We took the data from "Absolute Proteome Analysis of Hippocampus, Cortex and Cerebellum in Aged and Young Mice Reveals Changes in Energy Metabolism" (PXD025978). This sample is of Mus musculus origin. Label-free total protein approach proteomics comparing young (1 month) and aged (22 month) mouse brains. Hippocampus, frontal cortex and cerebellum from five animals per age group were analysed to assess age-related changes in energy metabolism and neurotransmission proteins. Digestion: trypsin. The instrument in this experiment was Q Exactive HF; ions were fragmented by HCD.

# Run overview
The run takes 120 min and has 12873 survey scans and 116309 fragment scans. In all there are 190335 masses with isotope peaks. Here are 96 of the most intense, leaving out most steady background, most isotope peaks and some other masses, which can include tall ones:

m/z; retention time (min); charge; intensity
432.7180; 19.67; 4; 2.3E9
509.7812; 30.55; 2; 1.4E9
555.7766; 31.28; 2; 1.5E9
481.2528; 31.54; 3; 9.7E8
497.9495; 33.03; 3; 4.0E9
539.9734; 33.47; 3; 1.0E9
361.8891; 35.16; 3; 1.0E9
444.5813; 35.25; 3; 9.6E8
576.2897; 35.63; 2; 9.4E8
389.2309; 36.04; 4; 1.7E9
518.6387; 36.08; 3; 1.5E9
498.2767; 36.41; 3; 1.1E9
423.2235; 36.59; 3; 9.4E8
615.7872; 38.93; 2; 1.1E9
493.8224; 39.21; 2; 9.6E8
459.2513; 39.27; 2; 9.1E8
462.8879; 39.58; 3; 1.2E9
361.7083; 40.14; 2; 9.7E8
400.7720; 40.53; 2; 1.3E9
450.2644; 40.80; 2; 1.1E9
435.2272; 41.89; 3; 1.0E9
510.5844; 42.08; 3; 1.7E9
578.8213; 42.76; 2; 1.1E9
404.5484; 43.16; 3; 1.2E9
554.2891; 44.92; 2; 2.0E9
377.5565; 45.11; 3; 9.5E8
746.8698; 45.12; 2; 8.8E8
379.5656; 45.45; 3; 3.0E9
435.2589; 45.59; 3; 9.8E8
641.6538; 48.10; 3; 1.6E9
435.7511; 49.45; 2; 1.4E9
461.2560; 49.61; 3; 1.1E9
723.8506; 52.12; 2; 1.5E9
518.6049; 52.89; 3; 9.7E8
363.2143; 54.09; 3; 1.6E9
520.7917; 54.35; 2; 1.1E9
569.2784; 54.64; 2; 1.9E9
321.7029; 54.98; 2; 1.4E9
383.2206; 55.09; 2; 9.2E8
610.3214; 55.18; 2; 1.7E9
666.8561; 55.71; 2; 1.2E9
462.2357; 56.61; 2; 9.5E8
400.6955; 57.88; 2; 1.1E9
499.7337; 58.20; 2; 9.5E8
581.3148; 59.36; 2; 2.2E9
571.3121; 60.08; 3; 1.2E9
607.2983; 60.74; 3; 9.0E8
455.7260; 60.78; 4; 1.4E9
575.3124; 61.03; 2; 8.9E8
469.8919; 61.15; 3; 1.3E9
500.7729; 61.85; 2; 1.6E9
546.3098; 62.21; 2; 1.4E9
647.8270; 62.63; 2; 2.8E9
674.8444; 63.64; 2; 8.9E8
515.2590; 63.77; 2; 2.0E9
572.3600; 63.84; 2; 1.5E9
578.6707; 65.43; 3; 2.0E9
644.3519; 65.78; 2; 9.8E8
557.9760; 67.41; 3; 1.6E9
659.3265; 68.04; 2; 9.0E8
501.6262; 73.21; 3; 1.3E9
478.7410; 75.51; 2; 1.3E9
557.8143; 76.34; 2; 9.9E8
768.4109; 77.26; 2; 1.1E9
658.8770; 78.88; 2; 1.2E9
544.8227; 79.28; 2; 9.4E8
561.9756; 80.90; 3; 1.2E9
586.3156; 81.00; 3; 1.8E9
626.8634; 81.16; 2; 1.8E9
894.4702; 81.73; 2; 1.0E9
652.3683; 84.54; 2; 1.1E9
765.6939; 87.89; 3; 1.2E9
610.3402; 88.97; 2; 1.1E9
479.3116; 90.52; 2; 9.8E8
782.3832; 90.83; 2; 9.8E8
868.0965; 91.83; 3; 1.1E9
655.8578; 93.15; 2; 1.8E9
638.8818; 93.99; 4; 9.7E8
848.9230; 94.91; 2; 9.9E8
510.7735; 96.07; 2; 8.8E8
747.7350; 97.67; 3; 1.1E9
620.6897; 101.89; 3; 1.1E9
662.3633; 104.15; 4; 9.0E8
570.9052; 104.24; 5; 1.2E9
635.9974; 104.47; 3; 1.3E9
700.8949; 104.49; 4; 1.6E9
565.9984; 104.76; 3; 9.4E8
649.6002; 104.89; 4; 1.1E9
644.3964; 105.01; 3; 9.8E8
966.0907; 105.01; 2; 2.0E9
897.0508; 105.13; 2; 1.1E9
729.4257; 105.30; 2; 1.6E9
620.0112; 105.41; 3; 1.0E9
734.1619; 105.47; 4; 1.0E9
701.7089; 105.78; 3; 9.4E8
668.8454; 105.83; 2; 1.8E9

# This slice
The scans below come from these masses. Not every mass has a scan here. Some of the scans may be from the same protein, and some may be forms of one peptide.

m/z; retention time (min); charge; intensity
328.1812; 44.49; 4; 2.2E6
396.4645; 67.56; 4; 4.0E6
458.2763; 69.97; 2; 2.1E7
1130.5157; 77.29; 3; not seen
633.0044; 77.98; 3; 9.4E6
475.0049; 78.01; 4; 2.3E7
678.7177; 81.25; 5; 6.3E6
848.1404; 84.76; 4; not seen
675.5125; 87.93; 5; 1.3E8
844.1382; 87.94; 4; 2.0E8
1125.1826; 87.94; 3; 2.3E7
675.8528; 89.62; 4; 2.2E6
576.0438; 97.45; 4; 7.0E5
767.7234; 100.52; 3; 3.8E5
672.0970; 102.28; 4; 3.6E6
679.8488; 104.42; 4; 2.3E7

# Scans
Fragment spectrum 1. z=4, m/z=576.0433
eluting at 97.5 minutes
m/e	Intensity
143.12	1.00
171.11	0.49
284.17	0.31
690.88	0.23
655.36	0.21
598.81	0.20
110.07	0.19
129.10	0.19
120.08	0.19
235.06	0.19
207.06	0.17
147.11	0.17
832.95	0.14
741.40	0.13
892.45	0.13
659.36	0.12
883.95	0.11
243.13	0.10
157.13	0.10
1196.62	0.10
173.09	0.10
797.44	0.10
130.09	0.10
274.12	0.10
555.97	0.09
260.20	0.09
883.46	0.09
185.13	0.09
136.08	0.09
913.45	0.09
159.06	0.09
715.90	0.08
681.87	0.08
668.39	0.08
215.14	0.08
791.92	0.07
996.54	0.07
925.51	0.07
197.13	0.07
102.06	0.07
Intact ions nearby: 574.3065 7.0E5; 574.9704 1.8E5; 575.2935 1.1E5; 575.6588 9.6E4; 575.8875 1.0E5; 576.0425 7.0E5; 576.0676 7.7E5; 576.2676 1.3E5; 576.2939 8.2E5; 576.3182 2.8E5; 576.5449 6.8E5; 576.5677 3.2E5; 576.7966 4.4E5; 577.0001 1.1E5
Labelled peaks: 147.11 -> y(1); 284.17 -> y(2); 668.39 -> y(5); 925.51 -> y(7); 996.54 -> y(8); 1196.62 -> y(10); 598.81 -> y(10)^2+; 655.36 -> y(11)^2+; 690.88 -> y(12)^2+; 741.40 -> y(13)^2+; 791.92 -> y(14)^2+; 892.45 -> y(16)^2+; 171.11 -> b(2); 274.12 -> b(3); 129.10 -> y(1)-H2O; 130.09 -> y(1)-NH3; 681.87 -> y(12)-H2O^2+; 883.46 -> y(16)-H2O^2+; 883.95 -> y(16)-NH3^2+; 143.12 -> a(2); 157.13 -> internal-AI-CO; 173.09 -> internal-TA; 185.13 -> internal-AI; 207.06 -> internal-CM-CO; 235.06 -> internal-CM; 102.06 -> immonium E; 110.07 -> immonium H
Best hit: AVCMLSNTTAIAEAWARLDHK (confident, 99%)
Source protein: Tubulin alpha-1A chain (Tuba1a, P68369) (or a close relative)

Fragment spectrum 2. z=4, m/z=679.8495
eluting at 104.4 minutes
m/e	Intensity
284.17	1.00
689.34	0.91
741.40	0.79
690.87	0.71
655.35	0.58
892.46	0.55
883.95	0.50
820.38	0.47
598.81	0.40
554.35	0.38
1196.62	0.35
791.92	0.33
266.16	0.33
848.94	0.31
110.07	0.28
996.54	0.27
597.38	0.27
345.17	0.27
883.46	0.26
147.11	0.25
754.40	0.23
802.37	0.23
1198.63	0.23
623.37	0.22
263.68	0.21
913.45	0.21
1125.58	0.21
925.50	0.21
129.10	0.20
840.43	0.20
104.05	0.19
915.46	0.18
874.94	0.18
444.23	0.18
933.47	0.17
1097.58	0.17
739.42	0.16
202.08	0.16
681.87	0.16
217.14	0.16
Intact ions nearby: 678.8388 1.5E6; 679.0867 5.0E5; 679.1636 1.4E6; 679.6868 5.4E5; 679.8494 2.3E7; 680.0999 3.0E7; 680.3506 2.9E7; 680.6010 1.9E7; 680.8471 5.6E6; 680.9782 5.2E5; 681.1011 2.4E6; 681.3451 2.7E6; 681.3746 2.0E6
Against scan 1, this peptide measures about 415.22 Da heavier. Recurring here: scan 1's y(8), y(10), y(10)^2+, y(11)^2+, y(12)^2+, y(13)^2+, y(14)^2+ and y(16)^2+. Moved by the same mass: that scan's b(3) to 689.34 (b(6) here).
Labelled peaks: 147.11 -> y(1); 284.17 -> y(2); 739.42 -> y(6); 925.50 -> y(7); 996.54 -> y(8); 1125.58 -> y(9); 1196.62 -> y(10); 598.81 -> y(10)^2+; 655.35 -> y(11)^2+; 690.87 -> y(12)^2+; 741.40 -> y(13)^2+; 791.92 -> y(14)^2+; 848.94 -> y(15)^2+; 892.46 -> y(16)^2+; 689.34 -> b(6); 345.17 -> b(6)^2+; 820.38 -> b(7); 933.47 -> b(8); 129.10 -> y(1)-H2O; 266.16 -> y(2)-H2O; 681.87 -> y(12)-H2O^2+; 840.43 -> y(15)-NH3^2+; 883.46 -> y(16)-H2O^2+; 883.95 -> y(16)-NH3^2+; 802.37 -> b(7)-H2O; 915.46 -> b(8)-H2O; 202.08 -> internal-SN; 104.05 -> immonium M; 110.07 -> immonium H
Best hit: VQRAVC(+31.99)MLSNTTAIAEAWARLDHK (probable, 90%)
Source protein: Tubulin alpha-1A chain (Tuba1a, P68369) (or a close relative)

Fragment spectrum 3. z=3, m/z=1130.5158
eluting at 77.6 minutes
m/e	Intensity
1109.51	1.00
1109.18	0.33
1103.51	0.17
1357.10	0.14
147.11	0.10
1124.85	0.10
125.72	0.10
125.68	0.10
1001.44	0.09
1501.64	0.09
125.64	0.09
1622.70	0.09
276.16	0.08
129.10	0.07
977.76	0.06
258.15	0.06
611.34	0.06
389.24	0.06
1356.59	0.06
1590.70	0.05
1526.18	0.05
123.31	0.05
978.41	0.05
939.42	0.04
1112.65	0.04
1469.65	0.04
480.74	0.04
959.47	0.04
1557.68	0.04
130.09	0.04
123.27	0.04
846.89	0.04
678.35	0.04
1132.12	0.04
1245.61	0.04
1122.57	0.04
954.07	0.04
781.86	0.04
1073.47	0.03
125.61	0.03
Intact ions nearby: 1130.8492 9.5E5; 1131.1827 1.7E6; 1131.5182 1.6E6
Labelled peaks: 147.11 -> y(1); 276.16 -> y(2); 389.24 -> y(3); 678.35 -> y(6); 611.34 -> b(5); 480.74 -> b(7)^2+; 1245.61 -> b(10); 781.86 -> b(13)^2+; 939.42 -> b(16)^2+; 1356.59 -> b(23)^2+; 1557.68 -> b(27)^2+; 129.10 -> y(1)-H2O; 130.09 -> y(1)-NH3; 258.15 -> y(2)-H2O; 1109.18 -> prec-CH4SO^3+; 1124.85 -> prec-NH3^3+; 1109.51 -> prec-CH4SO^3+ iso1; 1357.10 -> b(23)^2+ iso1
Best hit: RAFVHWYVGEGMEEGEFSEAREDM(+15.99)AALEK (probable, 90%)
Source protein: Tubulin alpha-1A chain (Tuba1a, P68369) (or a close relative)

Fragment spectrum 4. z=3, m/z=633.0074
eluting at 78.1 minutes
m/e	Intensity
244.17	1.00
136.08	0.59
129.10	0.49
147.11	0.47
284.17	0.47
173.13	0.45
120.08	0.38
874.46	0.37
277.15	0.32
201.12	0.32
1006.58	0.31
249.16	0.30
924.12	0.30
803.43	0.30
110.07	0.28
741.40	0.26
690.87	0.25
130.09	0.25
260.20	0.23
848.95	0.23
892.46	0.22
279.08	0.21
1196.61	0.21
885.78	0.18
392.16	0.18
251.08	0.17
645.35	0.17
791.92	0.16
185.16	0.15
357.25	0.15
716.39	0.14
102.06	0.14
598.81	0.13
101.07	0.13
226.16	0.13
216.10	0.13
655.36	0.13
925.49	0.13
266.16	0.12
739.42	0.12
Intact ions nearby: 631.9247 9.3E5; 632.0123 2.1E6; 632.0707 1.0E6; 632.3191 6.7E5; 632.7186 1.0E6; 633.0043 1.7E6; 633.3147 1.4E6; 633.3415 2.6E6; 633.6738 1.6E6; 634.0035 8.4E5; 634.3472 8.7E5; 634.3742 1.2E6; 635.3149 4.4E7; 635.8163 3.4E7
Against scan 1, the neutral mass is about 404.14 Da lighter. Shared peaks include that scan's y(7), y(10), y(10)^2+, y(11)^2+, y(12)^2+, y(13)^2+, y(14)^2+ and y(16)^2+.
Labelled peaks: 147.11 -> y(1); 284.17 -> y(2); 739.42 -> y(6); 925.49 -> y(7); 1196.61 -> y(10); 598.81 -> y(10)^2+; 655.36 -> y(11)^2+; 690.87 -> y(12)^2+; 741.40 -> y(13)^2+; 791.92 -> y(14)^2+; 848.95 -> y(15)^2+; 892.46 -> y(16)^2+; 201.12 -> b(2); 129.10 -> y(1)-H2O; 130.09 -> y(1)-NH3; 266.16 -> y(2)-H2O; 173.13 -> a(2); 102.06 -> immonium E; 110.07 -> immonium H
Best hit: LSNTTAIAEAWARLDHK (confident, 99%)
Source protein: Tubulin alpha-1A chain (Tuba1a, P68369) (or a close relative)

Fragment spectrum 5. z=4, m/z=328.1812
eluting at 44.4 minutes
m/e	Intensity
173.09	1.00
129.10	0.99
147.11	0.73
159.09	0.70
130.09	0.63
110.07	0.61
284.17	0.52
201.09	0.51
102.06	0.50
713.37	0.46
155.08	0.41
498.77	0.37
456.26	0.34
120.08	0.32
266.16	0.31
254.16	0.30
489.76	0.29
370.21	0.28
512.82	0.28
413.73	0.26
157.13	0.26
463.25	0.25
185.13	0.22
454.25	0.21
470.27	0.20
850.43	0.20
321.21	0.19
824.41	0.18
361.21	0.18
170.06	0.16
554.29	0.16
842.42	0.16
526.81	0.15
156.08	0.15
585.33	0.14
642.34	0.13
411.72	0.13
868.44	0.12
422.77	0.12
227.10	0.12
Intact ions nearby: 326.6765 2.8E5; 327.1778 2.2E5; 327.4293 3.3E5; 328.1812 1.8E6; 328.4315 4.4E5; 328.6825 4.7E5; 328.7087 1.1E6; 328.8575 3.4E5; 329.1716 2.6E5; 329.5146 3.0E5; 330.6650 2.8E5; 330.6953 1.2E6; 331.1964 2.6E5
Labelled peaks: 147.11 -> y(1); 284.17 -> y(2); 370.21 -> y(6)^2+; 463.25 -> y(7)^2+; 498.77 -> y(8)^2+; 185.13 -> b(2); 456.26 -> b(8)^2+; 129.10 -> y(1)-H2O; 130.09 -> y(1)-NH3; 266.16 -> y(2)-H2O; 361.21 -> y(6)-H2O^2+; 454.25 -> y(7)-H2O^2+; 489.76 -> y(8)-H2O^2+; 554.29 -> y(9)-H2O^2+; 157.13 -> a(2); 173.09 -> internal-AE-CO; 201.09 -> internal-AE; 102.06 -> immonium E; 110.07 -> immonium H; 159.09 -> immonium W
Best hit: IAEAWARLDHK (confident, 99%)
Source protein: Tubulin alpha-1A chain (Tuba1a, P68369) (or a close relative)

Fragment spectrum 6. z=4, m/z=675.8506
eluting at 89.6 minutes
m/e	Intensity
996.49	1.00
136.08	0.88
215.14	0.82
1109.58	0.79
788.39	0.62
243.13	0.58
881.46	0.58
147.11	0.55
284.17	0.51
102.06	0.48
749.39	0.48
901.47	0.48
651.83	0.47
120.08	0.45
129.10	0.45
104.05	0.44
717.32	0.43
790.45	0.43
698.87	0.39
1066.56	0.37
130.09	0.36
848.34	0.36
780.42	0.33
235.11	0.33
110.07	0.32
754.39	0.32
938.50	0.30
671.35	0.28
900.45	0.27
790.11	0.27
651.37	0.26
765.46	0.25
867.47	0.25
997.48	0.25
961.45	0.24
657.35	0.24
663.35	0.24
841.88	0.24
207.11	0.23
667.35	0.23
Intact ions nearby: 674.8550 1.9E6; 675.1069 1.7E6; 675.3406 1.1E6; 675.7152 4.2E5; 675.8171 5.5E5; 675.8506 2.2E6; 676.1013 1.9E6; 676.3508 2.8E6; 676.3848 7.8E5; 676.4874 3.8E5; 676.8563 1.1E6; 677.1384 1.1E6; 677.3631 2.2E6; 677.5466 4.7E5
Labelled peaks: 147.11 -> y(1); 284.17 -> y(2); 663.35 -> y(11)^2+; 698.87 -> y(12)^2+; 749.39 -> y(13)^2+; 900.45 -> y(16)^2+; 657.35 -> b(6); 788.39 -> b(7); 901.47 -> b(8); 129.10 -> y(1)-H2O; 130.09 -> y(1)-NH3; 671.35 -> prec-H2O^4+; 102.06 -> immonium E; 104.05 -> immonium M; 110.07 -> immonium H
Best hit: VQRAVCMLSNTTAIAEAW(+15.99)ARLDHK (unlikely, 35%)
Source protein: Tubulin alpha-1A chain (Tuba1a, P68369) (or a close relative), if the peptide is right

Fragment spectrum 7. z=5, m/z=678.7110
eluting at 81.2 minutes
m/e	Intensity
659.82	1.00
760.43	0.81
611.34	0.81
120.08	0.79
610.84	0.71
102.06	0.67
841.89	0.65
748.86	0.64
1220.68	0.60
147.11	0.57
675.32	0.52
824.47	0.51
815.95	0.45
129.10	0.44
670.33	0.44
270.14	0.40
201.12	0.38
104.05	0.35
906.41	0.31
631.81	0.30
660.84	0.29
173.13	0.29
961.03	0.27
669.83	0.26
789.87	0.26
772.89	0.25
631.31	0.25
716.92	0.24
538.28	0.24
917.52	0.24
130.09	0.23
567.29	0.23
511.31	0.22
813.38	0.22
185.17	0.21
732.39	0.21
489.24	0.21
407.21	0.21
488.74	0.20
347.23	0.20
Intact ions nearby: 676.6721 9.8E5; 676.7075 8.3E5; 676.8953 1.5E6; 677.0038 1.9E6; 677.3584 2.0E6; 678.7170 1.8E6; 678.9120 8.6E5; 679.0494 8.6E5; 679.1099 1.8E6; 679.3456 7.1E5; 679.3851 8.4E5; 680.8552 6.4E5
Labelled peaks: 147.11 -> y(1); 567.29 -> y(10)^2+; 631.81 -> y(11)^2+; 675.32 -> y(12)^2+; 748.86 -> y(13)^2+; 813.38 -> y(14)^2+; 841.89 -> y(15)^2+; 611.34 -> b(5); 407.21 -> b(6)^2+; 488.74 -> b(7)^2+; 538.28 -> b(8)^2+; 631.31 -> b(10)^2+; 659.82 -> b(11)^2+; 789.87 -> b(13)^2+; 129.10 -> y(1)-H2O; 130.09 -> y(1)-NH3; 102.06 -> immonium E; 104.05 -> immonium M; 120.08 -> immonium F; 489.24 -> b(7)^2+ iso1
Best hit: RAFVHW(+15.99)YVGEGMEEGEFSEAREDMAALEK (confident, 98%)
Source protein: Tubulin alpha-1A chain (Tuba1a, P68369) (or a close relative)

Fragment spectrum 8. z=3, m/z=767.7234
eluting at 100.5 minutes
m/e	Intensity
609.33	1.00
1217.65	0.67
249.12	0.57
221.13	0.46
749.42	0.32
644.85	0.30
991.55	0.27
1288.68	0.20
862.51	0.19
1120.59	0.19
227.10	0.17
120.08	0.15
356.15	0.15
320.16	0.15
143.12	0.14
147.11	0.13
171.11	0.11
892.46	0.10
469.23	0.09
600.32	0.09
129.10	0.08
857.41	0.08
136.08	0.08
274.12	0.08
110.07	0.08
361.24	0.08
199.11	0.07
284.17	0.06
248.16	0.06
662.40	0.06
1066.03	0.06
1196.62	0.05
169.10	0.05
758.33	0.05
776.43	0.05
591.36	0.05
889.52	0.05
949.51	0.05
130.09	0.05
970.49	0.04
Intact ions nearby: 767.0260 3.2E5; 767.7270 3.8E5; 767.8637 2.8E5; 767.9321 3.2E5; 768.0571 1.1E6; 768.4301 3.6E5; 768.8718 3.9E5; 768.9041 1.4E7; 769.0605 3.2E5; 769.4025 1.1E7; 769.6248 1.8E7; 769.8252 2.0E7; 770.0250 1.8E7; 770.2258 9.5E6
The same neutral mass as scan 1, in a different charge state, but 3 min later. Shared peaks include scan 1's b(2), b(3), y(1), y(2), y(10) and y(16)^2+.
Labelled peaks: 147.11 -> y(1); 284.17 -> y(2); 1196.62 -> y(10); 892.46 -> y(16)^2+; 1066.03 -> y(19)^2+; 171.11 -> b(2); 274.12 -> b(3); 129.10 -> y(1)-H2O; 130.09 -> y(1)-NH3; 143.12 -> a(2); 110.07 -> immonium H
Best hit: AVCMLSNTTAIAEAWARLDHK (probable, 90%)
Source protein: Tubulin alpha-1A chain (Tuba1a, P68369) (or a close relative)

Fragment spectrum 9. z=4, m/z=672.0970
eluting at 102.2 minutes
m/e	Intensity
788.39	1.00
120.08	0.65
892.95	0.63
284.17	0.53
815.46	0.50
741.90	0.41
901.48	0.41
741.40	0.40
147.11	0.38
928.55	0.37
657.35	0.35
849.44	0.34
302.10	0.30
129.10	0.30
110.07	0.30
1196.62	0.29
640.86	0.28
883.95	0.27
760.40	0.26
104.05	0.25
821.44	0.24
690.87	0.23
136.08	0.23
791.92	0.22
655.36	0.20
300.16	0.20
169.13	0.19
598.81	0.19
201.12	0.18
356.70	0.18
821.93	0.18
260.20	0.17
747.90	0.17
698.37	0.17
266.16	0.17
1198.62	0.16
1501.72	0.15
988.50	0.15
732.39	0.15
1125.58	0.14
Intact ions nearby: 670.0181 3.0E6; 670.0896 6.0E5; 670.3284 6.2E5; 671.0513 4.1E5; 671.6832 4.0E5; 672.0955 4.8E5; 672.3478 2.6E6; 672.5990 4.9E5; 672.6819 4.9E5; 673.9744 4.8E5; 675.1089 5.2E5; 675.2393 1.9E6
Relative to scan 2, the neutral mass is about 31.01 Da lighter. Shared peaks include that scan's y(2), y(9), y(10), y(10)^2+, y(11)^2+, y(12)^2+, y(13)^2+ and y(14)^2+.
Labelled peaks: 147.11 -> y(1); 284.17 -> y(2); 1125.58 -> y(9); 1196.62 -> y(10); 598.81 -> y(10)^2+; 655.36 -> y(11)^2+; 690.87 -> y(12)^2+; 741.40 -> y(13)^2+; 791.92 -> y(14)^2+; 849.44 -> y(15)^2+; 892.95 -> y(16)^2+; 657.35 -> b(6); 788.39 -> b(7); 901.48 -> b(8); 129.10 -> y(1)-H2O; 266.16 -> y(2)-H2O; 732.39 -> y(13)-H2O^2+; 883.95 -> y(16)-H2O^2+; 760.40 -> a(7); 201.12 -> internal-LS; 104.05 -> immonium M; 110.07 -> immonium H; 741.90 -> y(13)^2+ iso1
Best hit: VQRAVCMLSN(+0.98)TTAIAEAWARLDHK (confident, 98%)
Source protein: Tubulin alpha-1A chain (Tuba1a, P68369) (or a close relative)

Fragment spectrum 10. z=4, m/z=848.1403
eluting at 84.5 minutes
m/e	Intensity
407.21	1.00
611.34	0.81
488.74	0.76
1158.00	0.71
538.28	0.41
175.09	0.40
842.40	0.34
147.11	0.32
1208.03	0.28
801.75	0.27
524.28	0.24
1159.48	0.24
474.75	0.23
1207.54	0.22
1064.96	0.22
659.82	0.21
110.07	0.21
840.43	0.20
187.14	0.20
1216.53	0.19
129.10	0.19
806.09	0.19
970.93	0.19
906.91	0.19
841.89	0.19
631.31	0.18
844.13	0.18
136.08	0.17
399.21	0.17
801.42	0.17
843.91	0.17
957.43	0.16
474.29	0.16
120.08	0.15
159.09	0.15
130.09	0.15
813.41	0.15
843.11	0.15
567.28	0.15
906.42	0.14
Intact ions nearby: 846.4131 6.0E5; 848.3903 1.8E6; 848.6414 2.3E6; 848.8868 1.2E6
The same neutral mass as scan 7, at another charge, but 3 min later. The peaks in common include that scan's b(6)^2+, b(7)^2+, b(8)^2+, b(10)^2+, b(11)^2+, y(1), y(10)^2+ and y(15)^2+.
Labelled peaks: 147.11 -> y(1); 906.42 -> y(8); 567.28 -> y(10)^2+; 841.89 -> y(15)^2+; 970.93 -> y(17)^2+; 1064.96 -> y(19)^2+; 1158.00 -> y(21)^2+; 1207.54 -> y(22)^2+; 474.29 -> b(4); 611.34 -> b(5); 813.41 -> b(6); 407.21 -> b(6)^2+; 488.74 -> b(7)^2+; 538.28 -> b(8)^2+; 631.31 -> b(10)^2+; 659.82 -> b(11)^2+; 129.10 -> y(1)-H2O; 130.09 -> y(1)-NH3; 110.07 -> immonium H; 120.08 -> immonium F; 136.08 -> immonium Y; 159.09 -> immonium W
Best hit: RAFVHW(+15.99)YVGEGMEEGEFSEAREDMAALEK (probable, 90%)
Source protein: Tubulin alpha-1A chain (Tuba1a, P68369) (or a close relative)

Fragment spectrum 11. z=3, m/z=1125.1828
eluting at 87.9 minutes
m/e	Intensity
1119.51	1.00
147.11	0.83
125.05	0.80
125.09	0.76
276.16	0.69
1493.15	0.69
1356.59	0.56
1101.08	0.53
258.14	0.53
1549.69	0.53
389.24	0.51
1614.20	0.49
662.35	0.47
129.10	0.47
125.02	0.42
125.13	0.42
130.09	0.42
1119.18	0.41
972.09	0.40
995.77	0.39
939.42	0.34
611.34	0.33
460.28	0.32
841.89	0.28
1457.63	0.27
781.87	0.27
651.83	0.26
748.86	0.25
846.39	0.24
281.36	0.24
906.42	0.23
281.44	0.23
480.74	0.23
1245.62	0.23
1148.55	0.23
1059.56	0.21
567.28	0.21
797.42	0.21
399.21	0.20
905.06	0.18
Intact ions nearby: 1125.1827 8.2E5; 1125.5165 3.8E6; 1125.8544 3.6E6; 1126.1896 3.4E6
Against scan 7, the neutral mass is about 15.99 Da lighter. The peaks in common include that scan's b(5), y(1), y(10)^2+, y(13)^2+ and y(15)^2+. Moved by the same mass, divided by the ion's charge: scan 7's b(6)^2+ to 399.21, b(7)^2+ to 480.74, b(11)^2+ to 651.83, b(13)^2+ to 781.87.
Labelled peaks: 147.11 -> y(1); 276.16 -> y(2); 389.24 -> y(3); 460.28 -> y(4); 662.35 -> y(6); 906.42 -> y(8); 567.28 -> y(10)^2+; 748.86 -> y(13)^2+; 841.89 -> y(15)^2+; 611.34 -> b(5); 797.42 -> b(6); 399.21 -> b(6)^2+; 480.74 -> b(7)^2+; 1059.56 -> b(8); 1245.62 -> b(10); 651.83 -> b(11)^2+; 781.87 -> b(13)^2+; 846.39 -> b(14)^2+; 939.42 -> b(16)^2+; 1356.59 -> b(23)^2+; 1457.63 -> b(25)^2+; 1493.15 -> b(26)^2+; 1549.69 -> b(27)^2+; 1614.20 -> b(28)^2+; 129.10 -> y(1)-H2O; 130.09 -> y(1)-NH3; 258.14 -> y(2)-H2O; 1119.18 -> prec-H2O^3+; 1119.51 -> prec-NH3^3+
Best hit: RAFVHWYVGEGMEEGEFSEAREDMAALEK (confident, 99%)
Source protein: Tubulin alpha-1A chain (Tuba1a, P68369) (or a close relative)

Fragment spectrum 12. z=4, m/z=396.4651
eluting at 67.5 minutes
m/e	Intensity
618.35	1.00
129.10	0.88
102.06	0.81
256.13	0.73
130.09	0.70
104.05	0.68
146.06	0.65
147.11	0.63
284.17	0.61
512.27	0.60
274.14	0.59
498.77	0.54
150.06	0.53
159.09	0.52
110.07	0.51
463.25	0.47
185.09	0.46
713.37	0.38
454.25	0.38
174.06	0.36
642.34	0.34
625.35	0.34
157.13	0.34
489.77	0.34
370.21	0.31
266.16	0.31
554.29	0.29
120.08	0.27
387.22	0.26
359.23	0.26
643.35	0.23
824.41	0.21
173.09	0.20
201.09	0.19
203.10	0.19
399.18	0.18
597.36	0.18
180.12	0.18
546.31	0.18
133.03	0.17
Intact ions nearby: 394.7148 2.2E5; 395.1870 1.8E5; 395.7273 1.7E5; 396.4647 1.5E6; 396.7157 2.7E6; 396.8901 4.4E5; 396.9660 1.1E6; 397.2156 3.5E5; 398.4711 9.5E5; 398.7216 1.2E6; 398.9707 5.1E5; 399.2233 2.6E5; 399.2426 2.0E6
Relative to scan 5, this peptide measures about 273.14 Da heavier. Shared peaks include that scan's y(1), y(2), y(6)^2+, y(7)^2+ and y(8)^2+.
Labelled peaks: 147.11 -> y(1); 284.17 -> y(2); 370.21 -> y(6)^2+; 463.25 -> y(7)^2+; 498.77 -> y(8)^2+; 203.10 -> b(2); 274.14 -> b(3); 387.22 -> b(4); 129.10 -> y(1)-H2O; 130.09 -> y(1)-NH3; 266.16 -> y(2)-H2O; 454.25 -> y(7)-H2O^2+; 489.77 -> y(8)-H2O^2+; 554.29 -> y(9)-H2O^2+; 185.09 -> b(2)-H2O; 256.13 -> b(3)-H2O; 359.23 -> a(4); 173.09 -> internal-TA; 201.09 -> internal-AE; 102.06 -> immonium E; 110.07 -> immonium H; 159.09 -> immonium W
Best hit: TTAIAEAWARLDHK (confident, 99%)
Source protein: Tubulin alpha-1A chain (Tuba1a, P68369) (or a close relative)

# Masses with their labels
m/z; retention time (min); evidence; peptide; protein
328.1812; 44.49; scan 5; IAEAWARLDHK; Tuba1a (or a close relative)
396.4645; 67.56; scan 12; TTAIAEAWARLDHK; Tuba1a (or a close relative)
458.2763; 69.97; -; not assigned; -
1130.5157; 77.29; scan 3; RAFVHWYVGEGMEEGEFSEAREDM(+15.99)AALEK; Tuba1a (or a close relative)
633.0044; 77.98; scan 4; LSNTTAIAEAWARLDHK; Tuba1a (or a close relative)
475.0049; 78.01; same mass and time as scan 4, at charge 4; LSNTTAIAEAWARLDHK; Tuba1a (or a close relative)
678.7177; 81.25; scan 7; RAFVHW(+15.99)YVGEGMEEGEFSEAREDMAALEK; Tuba1a (or a close relative)
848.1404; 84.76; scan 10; RAFVHW(+15.99)YVGEGMEEGEFSEAREDMAALEK; Tuba1a (or a close relative)
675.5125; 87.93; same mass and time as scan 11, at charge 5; RAFVHWYVGEGMEEGEFSEAREDMAALEK; Tuba1a (or a close relative)
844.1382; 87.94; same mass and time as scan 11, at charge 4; RAFVHWYVGEGMEEGEFSEAREDMAALEK; Tuba1a (or a close relative)
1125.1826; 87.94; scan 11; RAFVHWYVGEGMEEGEFSEAREDMAALEK; Tuba1a (or a close relative)
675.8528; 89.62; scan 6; VQRAVCMLSNTTAIAEAW(+15.99)ARLDHK (only a guess); Tuba1a (or a close relative), if the peptide is right
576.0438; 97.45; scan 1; AVCMLSNTTAIAEAWARLDHK; Tuba1a (or a close relative)
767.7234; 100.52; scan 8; AVCMLSNTTAIAEAWARLDHK; Tuba1a (or a close relative)
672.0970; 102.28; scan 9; VQRAVCMLSN(+0.98)TTAIAEAWARLDHK; Tuba1a (or a close relative)
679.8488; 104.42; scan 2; VQRAVC(+31.99)MLSNTTAIAEAWARLDHK; Tuba1a (or a close relative)

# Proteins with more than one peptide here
- Scans 1, 2, 3, 4, 5, 7, 8, 9, 10, 11 and 12: 6 peptides of Tubulin alpha-1A chain (Tuba1a, P68369). These scans cover residues 371-394 and 402-430 of its 451 residues. Each could also come from a close relative. Scan 6 may belong here too.